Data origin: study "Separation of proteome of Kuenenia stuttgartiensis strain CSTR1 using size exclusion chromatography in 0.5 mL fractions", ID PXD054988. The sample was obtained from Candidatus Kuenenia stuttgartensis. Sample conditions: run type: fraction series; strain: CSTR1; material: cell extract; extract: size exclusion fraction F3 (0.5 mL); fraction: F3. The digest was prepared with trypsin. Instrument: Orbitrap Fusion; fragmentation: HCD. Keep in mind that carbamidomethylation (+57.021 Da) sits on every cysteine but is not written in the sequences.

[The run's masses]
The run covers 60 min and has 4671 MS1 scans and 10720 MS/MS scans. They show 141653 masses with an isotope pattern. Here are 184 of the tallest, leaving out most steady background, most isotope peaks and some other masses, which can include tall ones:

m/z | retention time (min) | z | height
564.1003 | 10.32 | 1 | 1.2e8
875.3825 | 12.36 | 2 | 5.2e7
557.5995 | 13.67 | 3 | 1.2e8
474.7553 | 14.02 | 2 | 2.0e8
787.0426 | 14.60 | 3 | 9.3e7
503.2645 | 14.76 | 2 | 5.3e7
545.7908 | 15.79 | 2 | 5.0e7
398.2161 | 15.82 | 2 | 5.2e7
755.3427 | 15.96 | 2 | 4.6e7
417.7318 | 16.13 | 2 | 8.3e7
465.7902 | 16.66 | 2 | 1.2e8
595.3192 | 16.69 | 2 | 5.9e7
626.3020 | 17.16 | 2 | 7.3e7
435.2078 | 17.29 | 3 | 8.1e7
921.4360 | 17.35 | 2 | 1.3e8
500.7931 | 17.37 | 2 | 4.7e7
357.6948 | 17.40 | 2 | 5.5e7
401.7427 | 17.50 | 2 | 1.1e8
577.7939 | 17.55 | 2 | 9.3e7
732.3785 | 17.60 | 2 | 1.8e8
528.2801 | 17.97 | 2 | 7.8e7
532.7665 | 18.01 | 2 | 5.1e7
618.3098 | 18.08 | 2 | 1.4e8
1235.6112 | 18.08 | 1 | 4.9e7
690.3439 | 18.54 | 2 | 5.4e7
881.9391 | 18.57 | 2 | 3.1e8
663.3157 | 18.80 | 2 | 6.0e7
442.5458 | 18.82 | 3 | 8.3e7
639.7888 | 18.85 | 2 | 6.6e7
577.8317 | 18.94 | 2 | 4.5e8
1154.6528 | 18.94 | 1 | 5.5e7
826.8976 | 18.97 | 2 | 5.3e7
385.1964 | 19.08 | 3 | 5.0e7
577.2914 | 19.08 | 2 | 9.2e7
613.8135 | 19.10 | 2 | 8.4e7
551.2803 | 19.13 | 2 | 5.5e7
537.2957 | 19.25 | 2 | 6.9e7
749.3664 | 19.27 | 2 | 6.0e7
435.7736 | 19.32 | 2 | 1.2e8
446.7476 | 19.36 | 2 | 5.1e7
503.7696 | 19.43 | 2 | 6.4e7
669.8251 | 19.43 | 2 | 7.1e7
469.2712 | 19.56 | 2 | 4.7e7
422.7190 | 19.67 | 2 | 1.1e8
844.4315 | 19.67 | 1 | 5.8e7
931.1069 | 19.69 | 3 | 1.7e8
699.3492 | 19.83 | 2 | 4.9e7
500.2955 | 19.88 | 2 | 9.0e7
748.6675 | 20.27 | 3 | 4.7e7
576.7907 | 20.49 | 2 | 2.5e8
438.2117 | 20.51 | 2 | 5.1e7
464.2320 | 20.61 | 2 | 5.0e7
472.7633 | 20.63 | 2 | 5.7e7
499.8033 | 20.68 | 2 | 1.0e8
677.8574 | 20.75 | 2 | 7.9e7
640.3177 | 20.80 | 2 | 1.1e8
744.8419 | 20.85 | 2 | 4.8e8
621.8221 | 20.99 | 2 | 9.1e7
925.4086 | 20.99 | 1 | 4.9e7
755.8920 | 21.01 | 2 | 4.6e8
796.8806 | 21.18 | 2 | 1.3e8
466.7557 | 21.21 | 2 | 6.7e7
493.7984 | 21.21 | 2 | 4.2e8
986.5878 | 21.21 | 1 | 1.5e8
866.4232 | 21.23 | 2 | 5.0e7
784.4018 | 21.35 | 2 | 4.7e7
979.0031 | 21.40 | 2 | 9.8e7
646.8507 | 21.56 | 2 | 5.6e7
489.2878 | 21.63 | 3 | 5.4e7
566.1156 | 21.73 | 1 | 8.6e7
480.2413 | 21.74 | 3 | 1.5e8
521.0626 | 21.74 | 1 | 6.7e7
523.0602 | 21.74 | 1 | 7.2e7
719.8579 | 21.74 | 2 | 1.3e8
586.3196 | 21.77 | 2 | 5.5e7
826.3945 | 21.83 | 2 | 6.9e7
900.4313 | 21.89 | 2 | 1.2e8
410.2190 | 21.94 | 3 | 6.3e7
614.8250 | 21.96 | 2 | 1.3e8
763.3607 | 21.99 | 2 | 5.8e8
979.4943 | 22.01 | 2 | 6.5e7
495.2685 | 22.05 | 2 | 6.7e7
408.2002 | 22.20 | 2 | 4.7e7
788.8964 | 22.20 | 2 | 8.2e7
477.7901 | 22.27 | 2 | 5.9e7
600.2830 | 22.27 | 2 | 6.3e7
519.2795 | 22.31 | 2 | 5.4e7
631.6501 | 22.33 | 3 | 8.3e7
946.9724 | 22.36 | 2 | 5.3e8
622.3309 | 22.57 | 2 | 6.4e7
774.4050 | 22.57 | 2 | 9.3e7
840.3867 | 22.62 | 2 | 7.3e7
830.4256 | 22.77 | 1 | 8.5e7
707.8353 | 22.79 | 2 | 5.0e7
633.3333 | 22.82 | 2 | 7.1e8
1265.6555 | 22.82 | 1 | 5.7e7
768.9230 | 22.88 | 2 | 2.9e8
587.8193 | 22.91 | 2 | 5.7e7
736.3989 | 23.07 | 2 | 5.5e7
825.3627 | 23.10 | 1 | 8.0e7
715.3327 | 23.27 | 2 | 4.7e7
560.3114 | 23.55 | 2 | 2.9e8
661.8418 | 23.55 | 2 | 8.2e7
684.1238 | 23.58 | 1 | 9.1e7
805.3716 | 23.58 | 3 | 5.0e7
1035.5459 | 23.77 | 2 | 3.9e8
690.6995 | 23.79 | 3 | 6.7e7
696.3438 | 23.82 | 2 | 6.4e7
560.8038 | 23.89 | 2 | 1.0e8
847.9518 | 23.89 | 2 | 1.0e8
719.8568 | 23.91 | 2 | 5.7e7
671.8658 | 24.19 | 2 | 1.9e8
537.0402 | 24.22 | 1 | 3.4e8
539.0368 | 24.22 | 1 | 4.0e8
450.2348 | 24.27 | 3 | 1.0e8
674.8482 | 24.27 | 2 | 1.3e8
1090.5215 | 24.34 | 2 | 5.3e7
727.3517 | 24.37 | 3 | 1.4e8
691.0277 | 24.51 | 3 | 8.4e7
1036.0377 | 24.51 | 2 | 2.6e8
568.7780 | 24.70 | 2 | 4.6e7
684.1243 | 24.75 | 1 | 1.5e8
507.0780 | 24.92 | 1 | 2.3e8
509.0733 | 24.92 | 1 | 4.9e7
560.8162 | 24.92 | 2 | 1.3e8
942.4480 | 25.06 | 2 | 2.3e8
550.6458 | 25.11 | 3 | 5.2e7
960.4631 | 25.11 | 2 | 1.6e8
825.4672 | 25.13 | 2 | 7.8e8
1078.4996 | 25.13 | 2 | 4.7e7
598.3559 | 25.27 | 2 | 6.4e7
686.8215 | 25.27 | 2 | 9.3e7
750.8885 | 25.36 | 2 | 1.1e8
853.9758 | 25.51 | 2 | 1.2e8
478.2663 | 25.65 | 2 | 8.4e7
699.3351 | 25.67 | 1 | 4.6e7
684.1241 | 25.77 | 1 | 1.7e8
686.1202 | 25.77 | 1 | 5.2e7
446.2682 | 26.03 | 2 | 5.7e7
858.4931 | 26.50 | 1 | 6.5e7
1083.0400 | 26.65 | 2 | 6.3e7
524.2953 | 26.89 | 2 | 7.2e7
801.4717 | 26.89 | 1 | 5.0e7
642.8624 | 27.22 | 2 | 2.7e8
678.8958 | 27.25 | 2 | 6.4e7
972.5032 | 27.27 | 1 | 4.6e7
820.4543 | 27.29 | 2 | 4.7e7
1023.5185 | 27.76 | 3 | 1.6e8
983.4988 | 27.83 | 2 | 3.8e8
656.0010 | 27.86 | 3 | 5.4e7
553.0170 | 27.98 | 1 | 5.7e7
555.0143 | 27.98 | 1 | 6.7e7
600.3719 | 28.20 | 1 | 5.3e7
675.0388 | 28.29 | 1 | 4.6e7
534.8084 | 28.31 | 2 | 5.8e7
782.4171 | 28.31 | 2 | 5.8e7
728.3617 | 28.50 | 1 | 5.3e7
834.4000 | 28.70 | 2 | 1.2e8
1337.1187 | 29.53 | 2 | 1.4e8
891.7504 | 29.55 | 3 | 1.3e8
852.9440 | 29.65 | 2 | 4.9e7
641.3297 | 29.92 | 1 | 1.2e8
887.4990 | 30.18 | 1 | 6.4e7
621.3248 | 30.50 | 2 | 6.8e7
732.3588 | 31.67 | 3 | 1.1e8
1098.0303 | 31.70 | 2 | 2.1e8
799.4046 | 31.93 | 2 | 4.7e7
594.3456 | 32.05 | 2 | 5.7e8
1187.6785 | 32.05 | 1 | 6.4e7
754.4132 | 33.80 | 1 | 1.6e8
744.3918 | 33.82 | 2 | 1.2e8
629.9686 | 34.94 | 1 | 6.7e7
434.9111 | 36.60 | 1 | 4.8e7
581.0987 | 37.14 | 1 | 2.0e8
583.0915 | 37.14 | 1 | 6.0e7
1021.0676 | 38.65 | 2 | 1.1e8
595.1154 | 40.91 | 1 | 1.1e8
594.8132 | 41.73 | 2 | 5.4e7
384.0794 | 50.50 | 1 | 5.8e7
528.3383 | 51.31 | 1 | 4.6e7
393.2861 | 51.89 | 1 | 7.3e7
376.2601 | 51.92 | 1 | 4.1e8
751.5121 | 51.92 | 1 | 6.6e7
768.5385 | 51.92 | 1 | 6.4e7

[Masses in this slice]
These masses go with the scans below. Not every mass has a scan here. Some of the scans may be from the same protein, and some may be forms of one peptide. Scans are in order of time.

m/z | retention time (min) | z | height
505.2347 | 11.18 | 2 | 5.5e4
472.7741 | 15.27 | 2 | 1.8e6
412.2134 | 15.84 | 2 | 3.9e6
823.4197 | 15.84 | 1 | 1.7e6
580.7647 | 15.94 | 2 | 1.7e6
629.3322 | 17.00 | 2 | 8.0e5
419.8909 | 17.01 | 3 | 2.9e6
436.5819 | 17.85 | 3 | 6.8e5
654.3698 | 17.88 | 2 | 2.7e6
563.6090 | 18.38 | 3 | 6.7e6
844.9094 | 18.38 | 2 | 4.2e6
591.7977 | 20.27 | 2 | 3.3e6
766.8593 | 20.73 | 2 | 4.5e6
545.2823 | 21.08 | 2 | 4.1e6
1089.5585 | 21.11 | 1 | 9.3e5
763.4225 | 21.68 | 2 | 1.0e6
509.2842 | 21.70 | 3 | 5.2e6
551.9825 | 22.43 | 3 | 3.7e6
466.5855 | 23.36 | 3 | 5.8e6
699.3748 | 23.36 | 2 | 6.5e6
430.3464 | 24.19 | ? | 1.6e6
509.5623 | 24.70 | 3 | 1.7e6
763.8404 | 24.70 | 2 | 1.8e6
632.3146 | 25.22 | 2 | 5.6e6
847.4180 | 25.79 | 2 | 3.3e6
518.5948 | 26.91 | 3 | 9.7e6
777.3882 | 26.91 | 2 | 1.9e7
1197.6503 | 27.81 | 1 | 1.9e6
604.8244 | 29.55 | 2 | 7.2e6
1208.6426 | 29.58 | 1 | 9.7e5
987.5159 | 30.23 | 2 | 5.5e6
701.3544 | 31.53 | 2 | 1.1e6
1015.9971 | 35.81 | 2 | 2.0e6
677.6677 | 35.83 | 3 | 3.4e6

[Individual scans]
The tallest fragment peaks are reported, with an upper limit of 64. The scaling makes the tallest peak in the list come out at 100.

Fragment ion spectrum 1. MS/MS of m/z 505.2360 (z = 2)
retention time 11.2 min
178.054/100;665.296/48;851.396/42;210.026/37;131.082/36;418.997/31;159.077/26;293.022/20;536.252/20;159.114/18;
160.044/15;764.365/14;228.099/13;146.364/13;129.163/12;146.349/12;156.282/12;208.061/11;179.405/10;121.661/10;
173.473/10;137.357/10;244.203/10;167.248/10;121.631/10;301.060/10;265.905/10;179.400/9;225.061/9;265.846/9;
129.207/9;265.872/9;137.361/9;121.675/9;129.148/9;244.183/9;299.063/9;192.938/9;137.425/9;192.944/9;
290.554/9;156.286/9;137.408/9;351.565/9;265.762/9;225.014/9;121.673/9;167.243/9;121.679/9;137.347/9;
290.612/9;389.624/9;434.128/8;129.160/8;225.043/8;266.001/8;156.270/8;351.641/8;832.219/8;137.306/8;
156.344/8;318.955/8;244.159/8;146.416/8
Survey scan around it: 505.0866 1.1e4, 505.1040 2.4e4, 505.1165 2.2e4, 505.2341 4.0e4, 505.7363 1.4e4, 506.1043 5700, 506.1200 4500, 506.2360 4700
Fragment ions: y5+ = 536.25; y6+ = 665.30; y7+ = 764.37; y8+ = 851.40; b2+ = 159.08; b3-H2O+ = 228.10; a2+ = 131.08
Candidate sequences: {"SASVESCAAK": 0.70}

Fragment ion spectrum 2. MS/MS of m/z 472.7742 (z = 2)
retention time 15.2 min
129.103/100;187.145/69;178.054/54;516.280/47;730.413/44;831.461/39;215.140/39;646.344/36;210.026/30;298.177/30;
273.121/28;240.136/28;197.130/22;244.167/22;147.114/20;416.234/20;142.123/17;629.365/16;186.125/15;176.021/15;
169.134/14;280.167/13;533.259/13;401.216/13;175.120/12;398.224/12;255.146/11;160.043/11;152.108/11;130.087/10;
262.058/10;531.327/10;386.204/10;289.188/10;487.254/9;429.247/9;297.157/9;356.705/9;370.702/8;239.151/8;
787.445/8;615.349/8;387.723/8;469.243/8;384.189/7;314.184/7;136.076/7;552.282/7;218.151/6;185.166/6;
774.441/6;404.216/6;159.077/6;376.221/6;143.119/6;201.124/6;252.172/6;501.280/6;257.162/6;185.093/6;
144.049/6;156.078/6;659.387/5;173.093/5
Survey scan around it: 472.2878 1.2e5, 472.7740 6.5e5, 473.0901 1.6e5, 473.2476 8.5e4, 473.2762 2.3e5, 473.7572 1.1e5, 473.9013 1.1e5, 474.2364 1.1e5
Fragment ions: y1+ = 147.11; y2+ = 218.15; y3+ = 289.19; y4+ = 404.22; y5+ = 533.26; y6+ = 646.34; y7+ = 774.44; y7++ = 387.72; y8+ = 831.46; y8++ = 416.23; y1-H2O+ = 129.10; y1-NH3+ = 130.09; y2-NH3+ = 201.12; y4-H2O+ = 386.20; a2+ = 143.12
Candidate sequences: {"LGKLEDAAK": 0.99}

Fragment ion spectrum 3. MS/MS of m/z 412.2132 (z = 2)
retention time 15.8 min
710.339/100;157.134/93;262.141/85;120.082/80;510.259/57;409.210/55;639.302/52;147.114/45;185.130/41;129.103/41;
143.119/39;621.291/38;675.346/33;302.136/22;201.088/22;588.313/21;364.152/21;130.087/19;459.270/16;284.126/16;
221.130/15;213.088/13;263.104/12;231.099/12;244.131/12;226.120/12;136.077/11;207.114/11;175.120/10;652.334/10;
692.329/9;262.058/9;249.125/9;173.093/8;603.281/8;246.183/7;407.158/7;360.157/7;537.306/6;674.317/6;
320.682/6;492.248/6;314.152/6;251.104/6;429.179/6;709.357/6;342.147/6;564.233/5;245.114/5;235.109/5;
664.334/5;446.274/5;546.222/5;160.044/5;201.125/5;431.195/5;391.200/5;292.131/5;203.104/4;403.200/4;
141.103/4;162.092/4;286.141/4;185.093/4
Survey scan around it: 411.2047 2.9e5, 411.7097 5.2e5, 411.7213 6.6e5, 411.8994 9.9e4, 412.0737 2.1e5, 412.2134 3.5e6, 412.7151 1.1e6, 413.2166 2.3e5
Fragment ions: y1+ = 147.11; y2+ = 262.14; y3+ = 409.21; y4+ = 510.26; y5+ = 639.30; y6+ = 710.34; b2+ = 185.13; y1-H2O+ = 129.10; y1-NH3+ = 130.09; y2-H2O+ = 244.13; y2-NH3+ = 245.11; y3-H2O+ = 391.20; y4-H2O+ = 492.25; y5-H2O+ = 621.29; y6-H2O+ = 692.33; a2+ = 157.13; internal-AE-CO = 173.09; internal-AE = 201.09; internal-ET-CO = 203.10; internal-ET-H2O = 213.09; internal-TF-CO = 221.13; internal-ET = 231.10; internal-FD-CO = 235.11; internal-TF = 249.13; internal-FD = 263.10; internal-AET-H2O = 284.13; internal-AET = 302.14; internal-TFD = 364.15; imm(F) = 120.08
Candidate sequences: {"LAETFDK": 0.98}

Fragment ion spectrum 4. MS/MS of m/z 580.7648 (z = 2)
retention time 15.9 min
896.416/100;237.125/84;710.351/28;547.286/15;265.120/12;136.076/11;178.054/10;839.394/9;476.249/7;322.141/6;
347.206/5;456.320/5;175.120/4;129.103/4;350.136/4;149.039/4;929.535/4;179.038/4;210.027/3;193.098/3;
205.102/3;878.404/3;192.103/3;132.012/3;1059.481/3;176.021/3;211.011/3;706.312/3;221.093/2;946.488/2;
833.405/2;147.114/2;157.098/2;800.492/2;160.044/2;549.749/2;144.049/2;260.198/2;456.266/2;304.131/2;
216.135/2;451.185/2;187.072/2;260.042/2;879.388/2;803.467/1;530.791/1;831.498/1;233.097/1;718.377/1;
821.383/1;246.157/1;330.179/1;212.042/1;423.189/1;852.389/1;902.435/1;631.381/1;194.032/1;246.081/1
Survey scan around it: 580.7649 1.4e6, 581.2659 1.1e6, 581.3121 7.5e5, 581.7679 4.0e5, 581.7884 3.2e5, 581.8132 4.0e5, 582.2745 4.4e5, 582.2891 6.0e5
Fragment ions: y1+ = 175.12; y2+ = 246.16; y3+ = 347.21; y4+ = 476.25; y5+ = 547.29; y6+ = 710.35; y7+ = 839.39; y8+ = 896.42; y9+ = 1059.48; b2+ = 265.12; b3+ = 322.14; b4+ = 451.19; y3-NH3+ = 330.18; y7-H2O+ = 821.38; y8-H2O+ = 878.40; y8-NH3+ = 879.39; b3-H2O+ = 304.13; a2+ = 237.13; a4+ = 423.19; internal-GE = 187.07; internal-YG-CO = 193.10; internal-YG = 221.09; internal-YGE = 350.14; imm(Y) = 136.08
Candidate sequences: {"TYGEYAETAR": 0.99}

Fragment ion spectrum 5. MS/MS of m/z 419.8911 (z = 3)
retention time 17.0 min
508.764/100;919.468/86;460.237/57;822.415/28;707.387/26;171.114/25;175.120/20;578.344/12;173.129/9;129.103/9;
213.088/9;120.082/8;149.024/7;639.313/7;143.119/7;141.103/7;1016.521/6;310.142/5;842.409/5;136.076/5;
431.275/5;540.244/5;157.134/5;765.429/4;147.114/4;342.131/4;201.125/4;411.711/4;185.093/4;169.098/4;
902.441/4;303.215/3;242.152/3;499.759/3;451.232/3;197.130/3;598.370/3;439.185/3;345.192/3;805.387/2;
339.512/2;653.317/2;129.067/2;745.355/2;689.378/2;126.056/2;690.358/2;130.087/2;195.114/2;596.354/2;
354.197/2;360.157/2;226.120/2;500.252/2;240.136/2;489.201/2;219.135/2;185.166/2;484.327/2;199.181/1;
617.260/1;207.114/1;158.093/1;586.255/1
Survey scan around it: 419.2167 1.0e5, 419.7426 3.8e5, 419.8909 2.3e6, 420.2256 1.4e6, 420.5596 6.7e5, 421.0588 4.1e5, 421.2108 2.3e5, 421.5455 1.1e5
Fragment ions: y1+ = 175.12; y2+ = 303.22; y3+ = 431.28; y4+ = 578.34; y5+ = 707.39; y5++ = 354.20; y6+ = 822.42; y6++ = 411.71; y7+ = 919.47; y7++ = 460.24; y8+ = 1016.52; y8++ = 508.76; y8+++ = 339.51; b2+ = 171.11; b3+ = 242.15; y1-NH3+ = 158.09; y5-H2O+ = 689.38; y5-NH3+ = 690.36; y5-H2O++ = 345.19; y6-NH3+ = 805.39; y7-NH3+ = 902.44; y7-H2O++ = 451.23; y8-H2O++ = 499.76; y8-NH3++ = 500.25; a2+ = 143.12; internal-GA = 129.07; internal-AP-CO = 141.10; internal-AP = 169.10; internal-PD-CO = 185.09; internal-PP = 195.11; internal-PD = 213.09; internal-GAP = 226.12; internal-PPD = 310.14; internal-PDE = 342.13; internal-PPDE = 439.19; internal-PDEF = 489.20; internal-PPDEF = 586.26; internal-PDEFQ = 617.26; internal-PDEFQK = 745.36; imm(F) = 120.08
Candidate sequences: {"IGAPPDEFQKR": 0.99}

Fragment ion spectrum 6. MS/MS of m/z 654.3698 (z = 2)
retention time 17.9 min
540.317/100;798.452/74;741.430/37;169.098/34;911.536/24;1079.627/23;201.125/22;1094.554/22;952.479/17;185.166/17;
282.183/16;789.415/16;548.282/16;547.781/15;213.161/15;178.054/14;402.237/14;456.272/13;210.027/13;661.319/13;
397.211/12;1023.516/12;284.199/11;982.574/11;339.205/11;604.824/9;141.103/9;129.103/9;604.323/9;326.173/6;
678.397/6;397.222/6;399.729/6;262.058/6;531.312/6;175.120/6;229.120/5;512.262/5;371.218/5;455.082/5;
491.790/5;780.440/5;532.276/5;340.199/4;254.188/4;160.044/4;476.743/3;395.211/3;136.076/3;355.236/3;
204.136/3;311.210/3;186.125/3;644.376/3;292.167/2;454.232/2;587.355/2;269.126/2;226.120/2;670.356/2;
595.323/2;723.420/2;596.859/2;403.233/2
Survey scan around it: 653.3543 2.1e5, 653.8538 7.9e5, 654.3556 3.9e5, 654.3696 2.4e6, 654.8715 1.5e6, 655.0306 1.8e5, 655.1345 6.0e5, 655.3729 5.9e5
Fragment ions: y2+ = 204.14; y4+ = 402.24; y6+ = 587.36; y7+ = 644.38; y8+ = 741.43; y8++ = 371.22; y9+ = 798.45; y9++ = 399.73; y10+ = 911.54; y10++ = 456.27; y11+ = 982.57; y11++ = 491.79; y12+ = 1079.63; y12++ = 540.32; y13++ = 596.86; b2+ = 229.12; b3+ = 326.17; b4+ = 397.21; y1-H2O+ = 129.10; y2-H2O+ = 186.13; y8-H2O+ = 723.42; y9-H2O+ = 780.44; y12-H2O++ = 531.31; a2+ = 201.13; internal-PA-CO = 141.10; internal-PA = 169.10; internal-GPGG = 269.13; internal-IPA = 282.18; internal-PAIG = 339.21; internal-PGGK = 340.20
Candidate sequences: {"DIPAIGPGGKPTGK": 0.99}

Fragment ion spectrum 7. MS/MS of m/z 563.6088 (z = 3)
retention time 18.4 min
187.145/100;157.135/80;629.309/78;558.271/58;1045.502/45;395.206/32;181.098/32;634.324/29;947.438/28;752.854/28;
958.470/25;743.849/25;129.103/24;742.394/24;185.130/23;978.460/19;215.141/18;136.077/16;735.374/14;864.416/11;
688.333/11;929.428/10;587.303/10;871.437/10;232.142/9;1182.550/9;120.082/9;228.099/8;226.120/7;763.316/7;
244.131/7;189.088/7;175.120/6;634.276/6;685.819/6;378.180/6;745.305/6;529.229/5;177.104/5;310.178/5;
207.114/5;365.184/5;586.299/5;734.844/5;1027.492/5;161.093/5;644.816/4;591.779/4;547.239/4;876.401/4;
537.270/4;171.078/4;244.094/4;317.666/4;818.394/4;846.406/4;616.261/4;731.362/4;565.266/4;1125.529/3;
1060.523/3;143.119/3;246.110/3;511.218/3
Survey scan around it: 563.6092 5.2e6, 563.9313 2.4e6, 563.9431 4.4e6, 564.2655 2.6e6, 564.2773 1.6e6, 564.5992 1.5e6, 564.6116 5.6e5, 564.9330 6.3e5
Fragment ions: y1+ = 175.12; y2+ = 232.14; y3+ = 395.21; y4+ = 558.27; y5+ = 629.31; y6+ = 742.39; y7+ = 871.44; y8+ = 958.47; y9+ = 1045.50; y10++ = 587.30; y11++ = 644.82; y12++ = 688.33; y13++ = 752.85; b2+ = 185.13; b7+ = 731.36; b8+ = 818.39; b9+ = 947.44; b10+ = 1060.52; y3-NH3+ = 378.18; y9-H2O+ = 1027.49; y13-H2O++ = 743.85; b9-H2O+ = 929.43; a2+ = 157.14; internal-DK = 244.13; imm(Y) = 136.08
Candidate sequences: {"AIESDKSSEIAYYGR": 0.99}

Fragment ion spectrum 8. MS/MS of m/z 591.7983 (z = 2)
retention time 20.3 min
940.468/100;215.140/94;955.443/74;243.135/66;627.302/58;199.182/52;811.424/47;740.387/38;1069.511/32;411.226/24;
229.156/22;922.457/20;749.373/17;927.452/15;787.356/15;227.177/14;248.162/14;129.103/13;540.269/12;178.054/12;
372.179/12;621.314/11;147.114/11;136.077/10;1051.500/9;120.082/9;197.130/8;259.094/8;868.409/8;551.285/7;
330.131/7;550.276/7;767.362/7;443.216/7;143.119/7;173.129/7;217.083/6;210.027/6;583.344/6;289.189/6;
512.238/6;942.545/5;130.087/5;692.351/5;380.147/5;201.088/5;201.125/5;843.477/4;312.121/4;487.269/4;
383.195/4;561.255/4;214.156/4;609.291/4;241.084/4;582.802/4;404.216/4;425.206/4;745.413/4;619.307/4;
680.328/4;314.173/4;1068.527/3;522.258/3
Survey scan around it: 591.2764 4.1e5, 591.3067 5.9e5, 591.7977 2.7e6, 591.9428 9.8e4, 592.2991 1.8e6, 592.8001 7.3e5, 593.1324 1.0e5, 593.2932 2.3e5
Fragment ions: y1+ = 147.11; y2+ = 248.16; y3+ = 411.23; y4+ = 540.27; y5+ = 627.30; y6+ = 740.39; y7+ = 811.42; y8+ = 940.47; y9+ = 1069.51; b2+ = 243.14; b3+ = 372.18; b4+ = 443.22; y1-H2O+ = 129.10; y1-NH3+ = 130.09; y4-H2O+ = 522.26; y5-H2O+ = 609.29; y8-H2O+ = 922.46; y9-H2O+ = 1051.50; b4-H2O+ = 425.21; a2+ = 215.14; parent-H2O++ = 582.80; internal-LS-CO = 173.13; internal-EA = 201.09; internal-LS = 201.13; internal-SE = 217.08; internal-EE-H2O = 241.08; internal-EE = 259.09; internal-EEA-H2O = 312.12; internal-EAL = 314.17; internal-EEA = 330.13; internal-SEY = 380.15; imm(Y) = 136.08
Candidate sequences: {"LEEALSEYTK": 0.99}

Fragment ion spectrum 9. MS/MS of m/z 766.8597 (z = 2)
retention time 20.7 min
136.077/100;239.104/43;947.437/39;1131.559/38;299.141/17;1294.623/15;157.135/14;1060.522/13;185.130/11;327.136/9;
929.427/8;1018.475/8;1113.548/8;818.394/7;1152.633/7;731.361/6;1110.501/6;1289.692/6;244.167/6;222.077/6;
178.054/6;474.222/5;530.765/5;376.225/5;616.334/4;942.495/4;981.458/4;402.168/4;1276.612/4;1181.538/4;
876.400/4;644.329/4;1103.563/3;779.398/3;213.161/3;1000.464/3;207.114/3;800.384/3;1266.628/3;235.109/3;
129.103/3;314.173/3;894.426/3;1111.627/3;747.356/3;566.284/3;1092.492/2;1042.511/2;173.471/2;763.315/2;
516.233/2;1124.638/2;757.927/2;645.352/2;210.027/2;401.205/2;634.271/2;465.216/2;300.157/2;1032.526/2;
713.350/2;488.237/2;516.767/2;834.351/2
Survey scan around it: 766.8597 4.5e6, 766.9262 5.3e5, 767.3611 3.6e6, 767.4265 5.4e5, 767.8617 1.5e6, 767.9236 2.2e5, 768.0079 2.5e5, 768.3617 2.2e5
Compared with scan 7, this peptide measures about 156.10 Da lighter. Recurring here: that scan's b2+, b7+, b8+, b9+ and b10+. Moved by the same mass: that scan's y3+ to 239.10 (y2+ here), y4+ to 402.17 (y3+ here).
Fragment ions: y2+ = 239.10; y3+ = 402.17; b2+ = 185.13; b3+ = 314.17; b4+ = 401.21; b5+ = 516.23; b6+ = 644.33; b7+ = 731.36; b8+ = 818.39; b9+ = 947.44; b9++ = 474.22; b10+ = 1060.52; b10++ = 530.77; b11+ = 1131.56; b11++ = 566.28; b12+ = 1294.62; y9-NH3+ = 1000.46; b7-H2O+ = 713.35; b8-H2O+ = 800.38; b9-H2O+ = 929.43; b9-H2O++ = 465.22; b10-H2O+ = 1042.51; b11-H2O+ = 1113.55; b12-H2O+ = 1276.61; a2+ = 157.14; a5+ = 488.24; a6+ = 616.33; a10+ = 1032.53; a11+ = 1103.56; a12+ = 1266.63; internal-AY-CO = 207.11; internal-AY = 235.11; internal-YY-CO = 299.14; internal-YY = 327.14; imm(Y) = 136.08
Candidate sequences: {"AIESDKSSEIAYYG": 0.99}

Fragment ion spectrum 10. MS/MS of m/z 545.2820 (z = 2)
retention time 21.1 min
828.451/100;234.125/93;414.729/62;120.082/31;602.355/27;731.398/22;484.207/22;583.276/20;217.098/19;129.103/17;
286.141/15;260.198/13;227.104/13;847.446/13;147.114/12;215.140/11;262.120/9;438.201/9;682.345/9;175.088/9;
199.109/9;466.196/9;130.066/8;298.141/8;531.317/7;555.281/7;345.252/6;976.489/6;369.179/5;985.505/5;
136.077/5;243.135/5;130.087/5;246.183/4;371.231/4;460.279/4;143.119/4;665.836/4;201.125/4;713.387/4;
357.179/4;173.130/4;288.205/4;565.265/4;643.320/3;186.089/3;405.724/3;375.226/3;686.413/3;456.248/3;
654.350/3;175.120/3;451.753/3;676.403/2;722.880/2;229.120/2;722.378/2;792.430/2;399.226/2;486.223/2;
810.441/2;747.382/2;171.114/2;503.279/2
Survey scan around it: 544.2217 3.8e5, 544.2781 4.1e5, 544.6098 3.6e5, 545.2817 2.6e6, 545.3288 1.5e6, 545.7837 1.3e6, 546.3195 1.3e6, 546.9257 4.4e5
Fragment ions: y1+ = 147.11; y2+ = 246.18; y3+ = 345.25; y4+ = 460.28; y5+ = 531.32; y6+ = 602.36; y7+ = 731.40; y8+ = 828.45; y8++ = 414.73; b2+ = 262.12; y1-H2O+ = 129.10; y1-NH3+ = 130.09; y7-H2O+ = 713.39; y8-H2O+ = 810.44; y8-H2O++ = 405.72; a2+ = 234.13; internal-PE-CO = 199.11; internal-PE = 227.10; internal-ADV = 286.14; internal-PEA = 298.14; internal-AADV = 357.18; internal-PEAA = 369.18; internal-PEAAD = 484.21; internal-PEAADV = 583.28; imm(F) = 120.08
Candidate sequences: {"NFPEAADVVK": 0.99}

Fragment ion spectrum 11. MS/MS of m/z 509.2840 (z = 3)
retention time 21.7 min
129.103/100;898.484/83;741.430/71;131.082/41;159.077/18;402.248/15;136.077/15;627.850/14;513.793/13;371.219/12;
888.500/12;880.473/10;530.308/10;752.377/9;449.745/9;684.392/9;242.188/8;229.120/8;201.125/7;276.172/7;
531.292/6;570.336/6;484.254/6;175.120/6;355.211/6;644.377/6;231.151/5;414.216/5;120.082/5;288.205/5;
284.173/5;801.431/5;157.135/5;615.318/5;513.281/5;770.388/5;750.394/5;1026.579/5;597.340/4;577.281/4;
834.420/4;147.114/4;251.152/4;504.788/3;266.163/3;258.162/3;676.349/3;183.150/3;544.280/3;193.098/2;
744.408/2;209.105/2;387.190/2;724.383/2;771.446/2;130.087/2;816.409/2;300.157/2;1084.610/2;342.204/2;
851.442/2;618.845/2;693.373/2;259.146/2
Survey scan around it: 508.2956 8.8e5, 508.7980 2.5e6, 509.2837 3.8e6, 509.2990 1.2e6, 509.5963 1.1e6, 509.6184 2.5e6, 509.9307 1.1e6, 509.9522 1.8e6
Fragment ions: y1+ = 147.11; y2+ = 284.17; y3+ = 355.21; y4+ = 484.25; y5+ = 597.34; y6+ = 744.41; y7+ = 801.43; y8+ = 898.48; y8++ = 449.75; y9+ = 1026.58; y9++ = 513.79; y10++ = 570.34; y11++ = 627.85; y12++ = 684.39; b2+ = 159.08; b4+ = 387.19; y1-H2O+ = 129.10; y1-NH3+ = 130.09; y2-H2O+ = 266.16; y8-H2O+ = 880.47; y9-H2O++ = 504.79; y11-H2O++ = 618.85; a2+ = 131.08; internal-ID-CO = 201.13; internal-AH = 209.11; internal-ID = 229.12; internal-IK = 242.19; internal-AID = 300.16; internal-IDI = 342.20; internal-PGFIE = 544.28; internal-PGFIEA = 615.32; imm(F) = 120.08
Candidate sequences: {"SAIDIKPGFIEAHK": 0.99}

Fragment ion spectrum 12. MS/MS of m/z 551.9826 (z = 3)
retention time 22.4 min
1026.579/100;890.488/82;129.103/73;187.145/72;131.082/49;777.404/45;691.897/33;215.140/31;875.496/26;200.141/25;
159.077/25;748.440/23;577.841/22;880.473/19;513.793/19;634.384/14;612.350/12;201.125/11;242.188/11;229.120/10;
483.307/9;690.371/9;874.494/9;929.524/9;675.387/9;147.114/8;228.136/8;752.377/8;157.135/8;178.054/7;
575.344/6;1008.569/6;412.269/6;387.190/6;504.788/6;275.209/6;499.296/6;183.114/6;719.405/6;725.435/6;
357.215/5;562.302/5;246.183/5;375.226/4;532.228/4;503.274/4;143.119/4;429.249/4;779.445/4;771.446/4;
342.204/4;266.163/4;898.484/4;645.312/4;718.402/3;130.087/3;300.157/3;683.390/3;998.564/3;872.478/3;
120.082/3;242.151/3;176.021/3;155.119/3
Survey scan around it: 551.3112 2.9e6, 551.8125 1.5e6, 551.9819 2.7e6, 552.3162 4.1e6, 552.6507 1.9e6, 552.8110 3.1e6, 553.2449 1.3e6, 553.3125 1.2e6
Against scan 11, this peptide measures about 128.10 Da heavier. Recurring here: that scan's b2+, b4+ and y1+. Shifted by that mass: scan 11's y2+ to 412.27 (y3+ here), y3+ to 483.31 (y4+ here), y4+ to 612.35 (y5+ here), y5+ to 725.44 (y6+ here), y8+ to 1026.58 (y9+ here).
Fragment ions: y1+ = 147.11; y2+ = 275.21; y3+ = 412.27; y4+ = 483.31; y5+ = 612.35; y6+ = 725.44; y9+ = 1026.58; y9++ = 513.79; y10++ = 577.84; y11++ = 634.38; y12++ = 691.90; y13++ = 748.44; y13+++ = 499.30; b2+ = 159.08; b4+ = 387.19; b13++ = 690.37; y1-H2O+ = 129.10; y1-NH3+ = 130.09; y9-H2O+ = 1008.57; y9-H2O++ = 504.79; y12-NH3++ = 683.39; a2+ = 131.08; internal-ID-CO = 201.13; internal-ID = 229.12; internal-IK = 242.19; internal-HK = 266.16; internal-AID = 300.16; internal-IDI = 342.20; internal-DIK = 357.22; imm(F) = 120.08
Candidate sequences: {"SAIDIKPGFIEAHKK": 0.99}
Likely co-fragmented peptide: TLLSDTVEVK (2+), giving b2+ = 215.14; y2+ = 246.18; y3+ = 375.23; y5+ = 575.34; y7+ = 777.40; y8+ = 890.49

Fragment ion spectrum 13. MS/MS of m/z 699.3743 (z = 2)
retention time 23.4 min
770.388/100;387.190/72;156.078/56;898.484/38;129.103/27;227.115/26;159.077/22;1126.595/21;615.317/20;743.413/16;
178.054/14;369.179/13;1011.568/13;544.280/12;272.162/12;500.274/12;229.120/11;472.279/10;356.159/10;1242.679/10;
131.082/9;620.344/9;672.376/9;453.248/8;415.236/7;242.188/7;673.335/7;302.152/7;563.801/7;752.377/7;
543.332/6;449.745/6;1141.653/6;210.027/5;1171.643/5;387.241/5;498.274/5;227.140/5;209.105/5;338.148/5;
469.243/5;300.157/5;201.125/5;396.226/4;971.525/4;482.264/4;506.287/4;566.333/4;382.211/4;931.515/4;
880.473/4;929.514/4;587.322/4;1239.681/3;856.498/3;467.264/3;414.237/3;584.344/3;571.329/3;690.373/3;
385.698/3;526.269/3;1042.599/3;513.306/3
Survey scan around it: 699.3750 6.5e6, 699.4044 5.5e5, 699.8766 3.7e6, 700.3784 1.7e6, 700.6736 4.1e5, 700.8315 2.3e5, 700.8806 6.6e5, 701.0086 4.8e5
Against scan 11, the neutral mass is about 128.10 Da lighter. Recurring here: that scan's b2+ and b4+. Shifted by that mass: scan 11's y2+ to 156.08 (y1+ here), y3+ to 227.12 (y2+ here), y4+ to 356.16 (y3+ here), y5+ to 469.24 (y4+ here), y7+ to 673.34 (y6+ here).
Fragment ions: y1+ = 156.08; y2+ = 227.12; y3+ = 356.16; y4+ = 469.24; y6+ = 673.34; y7+ = 770.39; y7++ = 385.70; y8+ = 898.48; y8++ = 449.75; y9+ = 1011.57; y9++ = 506.29; y10+ = 1126.60; y10++ = 563.80; y11+ = 1239.68; y11++ = 620.34; b2+ = 159.08; b3+ = 272.16; b4+ = 387.19; b5+ = 500.27; b9+ = 929.51; b10+ = 1042.60; b11+ = 1171.64; b12+ = 1242.68; y2-H2O+ = 209.11; y3-H2O+ = 338.15; y7-H2O+ = 752.38; y8-H2O+ = 880.47; b4-H2O+ = 369.18; b5-H2O+ = 482.26; a2+ = 131.08; a5+ = 472.28; parent-H2O++ = 690.37; internal-ID-CO = 201.13; internal-ID = 229.12; internal-IK = 242.19; internal-AID = 300.16; internal-PGF = 302.15; internal-PGFI = 415.24; internal-PGFIE = 544.28; internal-PGFIEA = 615.32
Candidate sequences: {"SAIDIKPGFIEAH": 0.99}

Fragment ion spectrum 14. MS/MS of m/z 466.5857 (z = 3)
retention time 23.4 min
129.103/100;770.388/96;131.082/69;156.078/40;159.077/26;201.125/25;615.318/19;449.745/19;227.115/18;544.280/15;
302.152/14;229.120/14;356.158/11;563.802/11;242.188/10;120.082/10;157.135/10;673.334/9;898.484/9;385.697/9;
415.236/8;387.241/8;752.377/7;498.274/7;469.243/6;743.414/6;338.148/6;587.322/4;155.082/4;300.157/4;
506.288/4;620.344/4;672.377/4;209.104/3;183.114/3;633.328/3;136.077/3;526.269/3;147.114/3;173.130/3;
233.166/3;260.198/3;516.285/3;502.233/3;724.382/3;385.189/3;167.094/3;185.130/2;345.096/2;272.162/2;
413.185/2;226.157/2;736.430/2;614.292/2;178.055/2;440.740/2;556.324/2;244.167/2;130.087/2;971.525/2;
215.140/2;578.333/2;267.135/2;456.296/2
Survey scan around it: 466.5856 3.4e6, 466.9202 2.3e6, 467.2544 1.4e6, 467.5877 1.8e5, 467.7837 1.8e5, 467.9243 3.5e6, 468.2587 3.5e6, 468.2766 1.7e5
The same neutral mass as scan 13, in a different charge state and at about the same time. Shared peaks include that scan's y6+, y7+, y7++, y8+, y8++, y9++, y10++ and y11++.
Fragment ions: y1+ = 156.08; y2+ = 227.12; y3+ = 356.16; y4+ = 469.24; y6+ = 673.33; y7+ = 770.39; y7++ = 385.70; y8+ = 898.48; y8++ = 449.75; y9++ = 506.29; y10++ = 563.80; y11++ = 620.34; b2+ = 159.08; b3+ = 272.16; y2-H2O+ = 209.10; y3-H2O+ = 338.15; y7-H2O+ = 752.38; y8-H2O++ = 440.74; a2+ = 131.08; a3+ = 244.17; internal-PG = 155.08; internal-AI-CO = 157.14; internal-AI = 185.13; internal-ID-CO = 201.13; internal-KP = 226.16; internal-ID = 229.12; internal-IK = 242.19; internal-AID = 300.16; internal-PGF = 302.15; internal-PGFI = 415.24; internal-PGFIE = 544.28; internal-PGFIEA = 615.32; imm(F) = 120.08
Candidate sequences: {"SAIDIKPGFIEAH": 0.99}

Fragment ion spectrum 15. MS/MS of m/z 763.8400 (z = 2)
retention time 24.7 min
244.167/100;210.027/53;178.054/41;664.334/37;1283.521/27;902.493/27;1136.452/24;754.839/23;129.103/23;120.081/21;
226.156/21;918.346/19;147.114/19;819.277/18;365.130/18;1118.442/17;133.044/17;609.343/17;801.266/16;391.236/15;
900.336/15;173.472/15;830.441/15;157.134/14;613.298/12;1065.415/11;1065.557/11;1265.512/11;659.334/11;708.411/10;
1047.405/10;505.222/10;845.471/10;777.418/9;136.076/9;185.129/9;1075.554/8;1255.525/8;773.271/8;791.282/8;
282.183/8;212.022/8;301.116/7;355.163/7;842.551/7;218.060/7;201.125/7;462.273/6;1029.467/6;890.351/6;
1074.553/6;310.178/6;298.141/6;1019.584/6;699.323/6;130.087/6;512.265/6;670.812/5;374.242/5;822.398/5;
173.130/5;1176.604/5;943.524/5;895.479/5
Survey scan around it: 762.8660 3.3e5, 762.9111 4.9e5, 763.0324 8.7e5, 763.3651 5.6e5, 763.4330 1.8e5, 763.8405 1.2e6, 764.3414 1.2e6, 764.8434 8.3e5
Fragment ions: y1+ = 147.11; y2+ = 244.17; y3+ = 391.24; y4+ = 462.27; y5+ = 609.34; y6+ = 708.41; y7+ = 845.47; y8+ = 902.49; y9+ = 1065.56; y10++ = 613.30; y11++ = 670.81; y12++ = 699.32; b7+ = 819.28; b8+ = 918.35; b9+ = 1065.42; b10+ = 1136.45; b11+ = 1283.52; y1-H2O+ = 129.10; y1-NH3+ = 130.09; y2-H2O+ = 226.16; b7-H2O+ = 801.27; b8-H2O+ = 900.34; b9-H2O+ = 1047.41; b10-H2O+ = 1118.44; b11-H2O+ = 1265.51; a7+ = 791.28; a8+ = 890.35; a11+ = 1255.53; parent-H2O++ = 754.84; imm(F) = 120.08; imm(C(cam)) = 133.04; imm(Y) = 136.08
Candidate sequences: {"EGDCYGHVFAFPK": 0.99}

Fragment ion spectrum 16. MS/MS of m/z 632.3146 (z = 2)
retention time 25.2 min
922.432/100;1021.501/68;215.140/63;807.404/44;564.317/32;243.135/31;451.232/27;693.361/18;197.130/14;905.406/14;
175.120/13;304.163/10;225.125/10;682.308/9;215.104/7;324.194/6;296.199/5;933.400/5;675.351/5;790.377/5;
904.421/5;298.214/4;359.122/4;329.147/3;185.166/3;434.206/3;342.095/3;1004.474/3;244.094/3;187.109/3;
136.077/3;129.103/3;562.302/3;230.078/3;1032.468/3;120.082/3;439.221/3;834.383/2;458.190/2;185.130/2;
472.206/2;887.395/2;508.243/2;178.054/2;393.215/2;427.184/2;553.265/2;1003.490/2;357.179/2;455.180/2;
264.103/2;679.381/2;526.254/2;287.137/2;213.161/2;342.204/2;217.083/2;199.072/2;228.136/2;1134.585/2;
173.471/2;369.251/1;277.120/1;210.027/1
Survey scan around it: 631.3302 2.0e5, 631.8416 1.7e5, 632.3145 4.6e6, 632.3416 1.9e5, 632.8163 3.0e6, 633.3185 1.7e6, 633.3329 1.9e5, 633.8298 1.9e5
Fragment ions: y1+ = 175.12; y2+ = 304.16; y3+ = 451.23; y4+ = 564.32; y5+ = 693.36; y6+ = 807.40; y7+ = 922.43; y8+ = 1021.50; y9+ = 1134.59; b2+ = 243.14; b3+ = 342.20; y2-NH3+ = 287.14; y3-NH3+ = 434.21; y5-H2O+ = 675.35; y6-NH3+ = 790.38; y7-H2O+ = 904.42; y7-NH3+ = 905.41; y8-H2O+ = 1003.49; y8-NH3+ = 1004.47; b2-H2O+ = 225.13; b3-H2O+ = 324.19; b4-H2O+ = 439.22; b5-H2O+ = 553.27; b6-H2O+ = 682.31; a2+ = 215.14; internal-LV-CO = 185.17; internal-VD-CO = 187.11; internal-LV = 213.16; internal-VD = 215.10; internal-DN = 230.08; internal-NE = 244.09; internal-FE = 277.12; internal-VDN = 329.15; internal-NEL = 357.18; internal-DNE = 359.12; internal-VDNE = 458.19; internal-DNEL = 472.21; imm(F) = 120.08
Candidate sequences: {"ELVDNELFER": 0.99}

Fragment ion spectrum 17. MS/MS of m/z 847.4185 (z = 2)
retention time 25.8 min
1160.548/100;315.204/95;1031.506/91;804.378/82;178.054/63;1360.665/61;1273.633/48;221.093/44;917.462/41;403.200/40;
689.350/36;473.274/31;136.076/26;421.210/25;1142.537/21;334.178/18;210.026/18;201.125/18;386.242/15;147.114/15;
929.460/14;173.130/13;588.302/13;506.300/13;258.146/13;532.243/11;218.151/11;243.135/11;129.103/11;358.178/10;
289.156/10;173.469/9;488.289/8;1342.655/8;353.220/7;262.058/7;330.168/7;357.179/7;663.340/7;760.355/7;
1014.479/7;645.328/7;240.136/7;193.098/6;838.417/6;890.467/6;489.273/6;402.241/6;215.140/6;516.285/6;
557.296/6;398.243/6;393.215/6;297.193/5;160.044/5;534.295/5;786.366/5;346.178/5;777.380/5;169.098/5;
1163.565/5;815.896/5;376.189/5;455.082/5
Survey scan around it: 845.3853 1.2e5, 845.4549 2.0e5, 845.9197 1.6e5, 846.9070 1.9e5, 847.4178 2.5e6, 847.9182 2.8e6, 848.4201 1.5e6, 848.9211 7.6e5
Fragment ions: y1+ = 147.11; y2+ = 218.15; y3+ = 315.20; y4+ = 386.24; y5+ = 473.27; y6+ = 588.30; y7+ = 689.35; y8+ = 804.38; y9+ = 917.46; y10+ = 1031.51; y11+ = 1160.55; y12+ = 1273.63; y13+ = 1360.67; b2+ = 221.09; b3+ = 334.18; b4+ = 421.21; b5+ = 534.30; b6+ = 663.34; b7+ = 777.38; b8+ = 890.47; y1-H2O+ = 129.10; y2-NH3+ = 201.13; y3-H2O+ = 297.19; y8-H2O+ = 786.37; y10-NH3+ = 1014.48; y11-H2O+ = 1142.54; y13-H2O+ = 1342.66; b4-H2O+ = 403.20; b5-H2O+ = 516.29; b6-H2O+ = 645.33; b7-NH3+ = 760.36; a2+ = 193.10; a4+ = 393.22; a5+ = 506.30; parent-H2O++ = 838.42; internal-AP = 169.10; internal-LE-CO = 215.14; internal-APA = 240.14; internal-LE = 243.14; internal-GLS = 258.15; internal-SLE = 330.17; internal-LEN = 357.18; imm(Y) = 136.08
Candidate sequences: {"YGLSLENLDTDSAPAK": 0.99}

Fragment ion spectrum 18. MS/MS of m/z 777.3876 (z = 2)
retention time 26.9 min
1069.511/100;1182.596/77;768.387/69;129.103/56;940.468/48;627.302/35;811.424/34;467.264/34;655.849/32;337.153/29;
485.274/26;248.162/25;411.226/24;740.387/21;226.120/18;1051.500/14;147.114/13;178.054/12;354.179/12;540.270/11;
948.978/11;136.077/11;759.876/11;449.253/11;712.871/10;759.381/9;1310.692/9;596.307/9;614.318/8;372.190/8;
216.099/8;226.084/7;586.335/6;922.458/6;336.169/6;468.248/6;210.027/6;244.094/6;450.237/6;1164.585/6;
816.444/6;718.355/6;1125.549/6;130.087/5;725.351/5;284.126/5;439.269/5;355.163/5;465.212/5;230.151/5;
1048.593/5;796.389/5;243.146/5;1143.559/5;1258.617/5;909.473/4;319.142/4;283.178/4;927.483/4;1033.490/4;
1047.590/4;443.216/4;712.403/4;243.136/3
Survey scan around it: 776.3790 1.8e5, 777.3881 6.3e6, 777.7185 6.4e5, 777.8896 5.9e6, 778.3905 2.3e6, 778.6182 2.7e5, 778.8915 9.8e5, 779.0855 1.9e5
Compared with scan 8, this peptide measures about 371.18 Da heavier. The peaks in common include scan 8's y2+, y3+, y4+, y5+, y6+, y7+, y8+ and y9+. Shifted by that mass: scan 8's b2+ to 614.32 (b5+ here).
Fragment ions: y1+ = 147.11; y2+ = 248.16; y3+ = 411.23; y4+ = 540.27; y5+ = 627.30; y6+ = 740.39; y7+ = 811.42; y8+ = 940.47; y9+ = 1069.51; y10+ = 1182.60; y11+ = 1310.69; y11++ = 655.85; y12++ = 712.87; b2+ = 244.09; b3+ = 372.19; b4+ = 485.27; b5+ = 614.32; b8+ = 927.48; b10+ = 1143.56; y1-H2O+ = 129.10; y1-NH3+ = 130.09; y2-H2O+ = 230.15; y8-H2O+ = 922.46; y9-H2O+ = 1051.50; y10-H2O+ = 1164.59; b2-H2O+ = 226.08; b3-H2O+ = 354.18; b3-NH3+ = 355.16; b4-H2O+ = 467.26; b4-NH3+ = 468.25; b5-H2O+ = 596.31; b6-H2O+ = 725.35; b7-H2O+ = 796.39; b8-H2O+ = 909.47; b10-H2O+ = 1125.55; a2+ = 216.10; parent-H2O++ = 768.39; internal-LE = 243.14; internal-NK = 243.15; internal-LEEA = 443.22; imm(Y) = 136.08
Candidate sequences: {"ENKLEEALSEYTK": 0.99}

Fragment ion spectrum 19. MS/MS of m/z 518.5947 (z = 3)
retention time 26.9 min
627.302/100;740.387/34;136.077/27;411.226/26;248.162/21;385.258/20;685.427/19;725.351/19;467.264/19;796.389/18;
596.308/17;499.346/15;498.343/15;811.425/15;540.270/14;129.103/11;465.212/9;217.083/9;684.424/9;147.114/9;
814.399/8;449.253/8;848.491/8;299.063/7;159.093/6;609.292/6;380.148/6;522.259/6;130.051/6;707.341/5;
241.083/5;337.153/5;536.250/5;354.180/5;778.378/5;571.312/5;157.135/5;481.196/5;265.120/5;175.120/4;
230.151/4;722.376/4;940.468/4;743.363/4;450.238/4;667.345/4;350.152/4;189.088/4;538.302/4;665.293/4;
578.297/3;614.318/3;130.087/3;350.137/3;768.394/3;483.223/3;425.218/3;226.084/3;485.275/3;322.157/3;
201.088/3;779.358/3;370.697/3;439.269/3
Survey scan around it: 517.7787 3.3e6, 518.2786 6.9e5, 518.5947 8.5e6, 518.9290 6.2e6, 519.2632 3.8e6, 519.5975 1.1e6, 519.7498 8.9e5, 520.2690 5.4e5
The same neutral mass as scan 18, at another charge and at about the same time. Recurring here: that scan's y1+, y2+, y3+, y4+, y5+, y6+, y7+ and y8+.
Fragment ions: y1+ = 147.11; y2+ = 248.16; y3+ = 411.23; y4+ = 540.27; y5+ = 627.30; y6+ = 740.39; y6++ = 370.70; y7+ = 811.43; y8+ = 940.47; b4+ = 485.28; b5+ = 614.32; b6+ = 743.36; b7+ = 814.40; y1-H2O+ = 129.10; y1-NH3+ = 130.09; y2-H2O+ = 230.15; y4-H2O+ = 522.26; y5-H2O+ = 609.29; y6-H2O+ = 722.38; b2-H2O+ = 226.08; b3-H2O+ = 354.18; b4-H2O+ = 467.26; b5-H2O+ = 596.31; b6-H2O+ = 725.35; b7-H2O+ = 796.39; internal-SE-CO = 189.09; internal-EA = 201.09; internal-SE = 217.08; internal-YT = 265.12; internal-SEY = 380.15; internal-SEYT = 481.20; imm(Y) = 136.08
Candidate sequences: {"ENKLEEALSEYTK": 0.99}

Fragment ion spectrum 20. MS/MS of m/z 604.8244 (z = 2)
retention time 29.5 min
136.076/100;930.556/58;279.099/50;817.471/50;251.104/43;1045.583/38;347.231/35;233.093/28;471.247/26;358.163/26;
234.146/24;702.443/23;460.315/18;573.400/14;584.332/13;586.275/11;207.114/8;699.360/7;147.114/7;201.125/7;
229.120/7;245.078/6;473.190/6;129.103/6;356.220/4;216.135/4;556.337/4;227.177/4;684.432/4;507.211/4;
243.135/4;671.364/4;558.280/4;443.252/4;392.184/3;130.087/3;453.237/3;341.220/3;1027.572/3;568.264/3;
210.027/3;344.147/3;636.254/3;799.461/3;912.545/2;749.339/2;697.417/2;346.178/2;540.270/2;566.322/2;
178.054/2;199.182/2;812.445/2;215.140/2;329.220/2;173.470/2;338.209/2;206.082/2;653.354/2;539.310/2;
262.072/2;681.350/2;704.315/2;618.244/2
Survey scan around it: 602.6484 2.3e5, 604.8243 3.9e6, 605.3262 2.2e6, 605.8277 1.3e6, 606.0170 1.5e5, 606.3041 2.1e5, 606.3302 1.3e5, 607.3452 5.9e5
Fragment ions: y1+ = 147.11; y2+ = 234.15; y3+ = 347.23; y4+ = 460.32; y5+ = 573.40; y6+ = 702.44; y7+ = 817.47; y8+ = 930.56; y9+ = 1045.58; b2+ = 279.10; b3+ = 392.18; b4+ = 507.21; b5+ = 636.25; b6+ = 749.34; y1-H2O+ = 129.10; y1-NH3+ = 130.09; y2-H2O+ = 216.14; y3-H2O+ = 329.22; y6-H2O+ = 684.43; y7-H2O+ = 799.46; y8-H2O+ = 912.55; y9-H2O+ = 1027.57; b5-H2O+ = 618.24; a2+ = 251.10; internal-LI-CO = 199.18; internal-LS = 201.13; internal-EL-CO = 215.14; internal-LI = 227.18; internal-DL = 229.12; internal-EL = 243.14; internal-DE = 245.08; internal-ELI-H2O = 338.21; internal-DLD = 344.15; internal-ELI = 356.22; internal-LDE = 358.16; internal-LDEL = 471.25; internal-DLDE = 473.19; imm(Y) = 136.08
Candidate sequences: {"YDLDELILSK": 0.99}

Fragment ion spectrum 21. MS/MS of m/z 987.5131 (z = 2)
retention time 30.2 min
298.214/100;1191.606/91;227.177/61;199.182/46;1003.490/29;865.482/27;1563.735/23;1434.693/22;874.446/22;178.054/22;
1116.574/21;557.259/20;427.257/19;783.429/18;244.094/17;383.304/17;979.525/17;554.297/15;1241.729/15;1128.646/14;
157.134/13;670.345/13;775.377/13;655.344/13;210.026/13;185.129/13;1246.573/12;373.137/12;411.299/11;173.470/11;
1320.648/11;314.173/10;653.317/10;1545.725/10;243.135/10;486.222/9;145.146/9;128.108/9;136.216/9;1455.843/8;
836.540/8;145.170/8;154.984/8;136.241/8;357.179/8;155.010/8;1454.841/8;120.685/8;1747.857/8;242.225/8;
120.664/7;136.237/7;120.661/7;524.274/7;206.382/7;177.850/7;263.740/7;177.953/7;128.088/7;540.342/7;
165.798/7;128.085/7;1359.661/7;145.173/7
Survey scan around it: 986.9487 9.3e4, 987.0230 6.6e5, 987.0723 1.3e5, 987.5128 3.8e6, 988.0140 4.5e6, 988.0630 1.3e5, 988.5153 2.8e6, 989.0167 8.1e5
Fragment ions: y5+ = 554.30; y6+ = 655.34; y8+ = 865.48; y9+ = 979.53; y11+ = 1191.61; y12+ = 1320.65; y13+ = 1434.69; y14+ = 1563.74; y16+ = 1747.86; b2+ = 227.18; b3+ = 298.21; b4+ = 411.30; b5+ = 540.34; b7+ = 783.43; y14-H2O+ = 1545.73; a2+ = 199.18; a4+ = 383.30; internal-IA-CO = 157.13; internal-IA = 185.13; internal-IE = 243.14; internal-EN = 244.09; internal-AIE = 314.17; internal-IEN = 357.18; internal-ENE = 373.14; internal-IAIE = 427.26; internal-IENE = 486.22
Candidate sequences: {"IIAIENEPDNPLTHVELG": 0.99}

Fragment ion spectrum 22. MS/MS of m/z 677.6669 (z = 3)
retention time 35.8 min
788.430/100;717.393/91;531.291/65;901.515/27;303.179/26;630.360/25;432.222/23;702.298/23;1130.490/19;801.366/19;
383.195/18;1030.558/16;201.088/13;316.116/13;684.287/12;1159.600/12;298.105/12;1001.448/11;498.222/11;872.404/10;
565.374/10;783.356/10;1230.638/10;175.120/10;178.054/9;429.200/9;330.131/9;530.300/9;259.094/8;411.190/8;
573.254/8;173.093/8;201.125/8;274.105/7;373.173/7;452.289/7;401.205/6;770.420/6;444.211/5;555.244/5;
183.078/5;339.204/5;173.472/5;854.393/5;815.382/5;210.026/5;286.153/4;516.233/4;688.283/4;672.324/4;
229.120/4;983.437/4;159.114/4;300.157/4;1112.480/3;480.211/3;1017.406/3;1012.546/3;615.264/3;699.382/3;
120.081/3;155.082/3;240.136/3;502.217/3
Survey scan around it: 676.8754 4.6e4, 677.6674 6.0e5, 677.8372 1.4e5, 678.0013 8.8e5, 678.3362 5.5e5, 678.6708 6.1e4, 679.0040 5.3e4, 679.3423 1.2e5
Fragment ions: y1+ = 175.12; y2+ = 303.18; y3+ = 432.22; y4+ = 531.29; y5+ = 630.36; y6+ = 717.39; y7+ = 788.43; y8+ = 901.52; y9+ = 1030.56; y10+ = 1159.60; y11+ = 1230.64; b2+ = 201.09; b3+ = 316.12; b4+ = 429.20; b5+ = 516.23; b6+ = 573.25; b7+ = 702.30; b8+ = 801.37; b9+ = 872.40; b10+ = 1001.45; b11+ = 1130.49; y2-NH3+ = 286.15; y6-H2O+ = 699.38; y7-H2O+ = 770.42; y9-H2O+ = 1012.55; b2-H2O+ = 183.08; b3-H2O+ = 298.11; b4-H2O+ = 411.19; b5-H2O+ = 498.22; b6-H2O+ = 555.24; b7-H2O+ = 684.29; b8-H2O+ = 783.36; b9-H2O+ = 854.39; b10-H2O+ = 983.44; b11-H2O+ = 1112.48; a2+ = 173.09; a4+ = 401.21; internal-IS = 201.13; internal-DI = 229.12; internal-EE = 259.09; internal-SGE = 274.11; internal-ADI = 300.16; internal-AEE = 330.13; internal-DISG = 373.17
Candidate sequences: {"EADISGEVAEEIASVVEQR": 0.99}

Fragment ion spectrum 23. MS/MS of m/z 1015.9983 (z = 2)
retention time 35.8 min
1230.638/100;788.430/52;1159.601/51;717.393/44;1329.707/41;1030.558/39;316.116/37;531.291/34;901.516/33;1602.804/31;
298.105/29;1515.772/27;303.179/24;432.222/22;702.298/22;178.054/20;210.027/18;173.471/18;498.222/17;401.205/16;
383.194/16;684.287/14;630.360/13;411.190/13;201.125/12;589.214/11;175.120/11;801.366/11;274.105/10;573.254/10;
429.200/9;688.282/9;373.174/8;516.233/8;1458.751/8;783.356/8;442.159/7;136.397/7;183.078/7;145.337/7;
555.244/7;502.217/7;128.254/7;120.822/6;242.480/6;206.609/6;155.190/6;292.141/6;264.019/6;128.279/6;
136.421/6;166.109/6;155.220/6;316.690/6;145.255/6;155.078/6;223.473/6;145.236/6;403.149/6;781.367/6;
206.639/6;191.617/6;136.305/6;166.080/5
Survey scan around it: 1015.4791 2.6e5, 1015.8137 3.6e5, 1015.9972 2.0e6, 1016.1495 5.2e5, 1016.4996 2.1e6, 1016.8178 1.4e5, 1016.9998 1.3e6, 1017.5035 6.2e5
Same neutral mass as scan 22, at another charge and at about the same time. Recurring here: scan 22's y4+, y5+, y6+, y7+, y8+, y9+, y10+ and y11+.
Fragment ions: y1+ = 175.12; y2+ = 303.18; y3+ = 432.22; y4+ = 531.29; y5+ = 630.36; y6+ = 717.39; y7+ = 788.43; y8+ = 901.52; y9+ = 1030.56; y10+ = 1159.60; y11+ = 1230.64; y12+ = 1329.71; y13+ = 1458.75; y14+ = 1515.77; y15+ = 1602.80; b3+ = 316.12; b4+ = 429.20; b5+ = 516.23; b6+ = 573.25; b7+ = 702.30; b8+ = 801.37; b2-H2O+ = 183.08; b3-H2O+ = 298.11; b4-H2O+ = 411.19; b5-H2O+ = 498.22; b6-H2O+ = 555.24; b7-H2O+ = 684.29; b8-H2O+ = 783.36; a4+ = 401.21; internal-IS = 201.13; internal-SGE = 274.11; internal-DISG = 373.17
Candidate sequences: {"EADISGEVAEEIASVVEQR": 0.99}

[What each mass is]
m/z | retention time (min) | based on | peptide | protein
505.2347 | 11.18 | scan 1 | SASVESCAAK (uncertain) | nrdD, if the peptide is right
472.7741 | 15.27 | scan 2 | LGKLEDAAK | Uncharacterized protein (Q1PW29)
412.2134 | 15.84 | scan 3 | LAETFDK | Uncharacterized protein (Q1PW29)
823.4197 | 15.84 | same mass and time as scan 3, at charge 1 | LAETFDK | Uncharacterized protein (Q1PW29)
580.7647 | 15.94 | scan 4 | TYGEYAETAR | nrdD
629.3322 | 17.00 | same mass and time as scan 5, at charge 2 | IGAPPDEFQKR | Uncharacterized protein (Q1PW29)
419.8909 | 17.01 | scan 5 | IGAPPDEFQKR | Uncharacterized protein (Q1PW29)
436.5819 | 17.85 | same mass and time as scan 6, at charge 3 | DIPAIGPGGKPTGK | nrdD
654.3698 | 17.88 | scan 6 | DIPAIGPGGKPTGK | nrdD
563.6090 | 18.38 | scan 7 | AIESDKSSEIAYYGR | Uncharacterized protein (Q1PW29)
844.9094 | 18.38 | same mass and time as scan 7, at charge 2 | AIESDKSSEIAYYGR | Uncharacterized protein (Q1PW29)
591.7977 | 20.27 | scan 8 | LEEALSEYTK | Uncharacterized protein (Q1PW29)
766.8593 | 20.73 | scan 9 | AIESDKSSEIAYYG | Uncharacterized protein (Q1PW29)
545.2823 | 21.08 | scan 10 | NFPEAADVVK | nrdD
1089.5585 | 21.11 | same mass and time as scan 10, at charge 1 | NFPEAADVVK | nrdD
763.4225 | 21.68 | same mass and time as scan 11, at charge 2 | SAIDIKPGFIEAHK | Uncharacterized protein (Q1PW29)
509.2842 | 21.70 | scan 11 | SAIDIKPGFIEAHK | Uncharacterized protein (Q1PW29)
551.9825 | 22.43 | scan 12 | SAIDIKPGFIEAHKK | Uncharacterized protein (Q1PW29)
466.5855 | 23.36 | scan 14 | SAIDIKPGFIEAH | Uncharacterized protein (Q1PW29)
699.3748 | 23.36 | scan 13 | SAIDIKPGFIEAH | Uncharacterized protein (Q1PW29)
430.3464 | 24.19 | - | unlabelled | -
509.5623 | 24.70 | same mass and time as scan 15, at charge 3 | EGDCYGHVFAFPK | nrdD
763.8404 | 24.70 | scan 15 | EGDCYGHVFAFPK | nrdD
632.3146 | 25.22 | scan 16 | ELVDNELFER | nrdD
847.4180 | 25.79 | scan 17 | YGLSLENLDTDSAPAK | nrdD
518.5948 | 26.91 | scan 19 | ENKLEEALSEYTK | Uncharacterized protein (Q1PW29)
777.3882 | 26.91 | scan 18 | ENKLEEALSEYTK | Uncharacterized protein (Q1PW29)
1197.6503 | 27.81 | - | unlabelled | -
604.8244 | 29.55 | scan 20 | YDLDELILSK | nrdD
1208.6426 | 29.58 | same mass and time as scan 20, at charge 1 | YDLDELILSK | nrdD
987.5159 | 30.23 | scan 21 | IIAIENEPDNPLTHVELG | Uncharacterized protein (Q1PW29)
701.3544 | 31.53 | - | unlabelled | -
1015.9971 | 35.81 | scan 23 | EADISGEVAEEIASVVEQR | nrdD
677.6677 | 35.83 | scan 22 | EADISGEVAEEIASVVEQR | nrdD

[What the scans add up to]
- Scans 2, 3, 5, 7, 8, 9, 11, 12, 13, 14, 18, 19 and 21: 11 peptides of Uncharacterized protein (kustc0695, Q1PW29, Kuenenia stuttgartiensis). These scans cover residues 67-94, 101-109 and 113-163 of its 433 residues.
- Scans 4, 6, 10, 15, 16, 17, 20, 22 and 23: 8 peptides of Putative oxygen sensitive ribonucleoside triphosphate reductase NrdD (nrdD, Q1PZG5, Kuenenia stuttgartiensis). These scans cover residues 143-161, 177-186, 203-212, 282-297, 381-404, 416-428 and 646-655 of its 812 residues. Scan 1 may belong here too.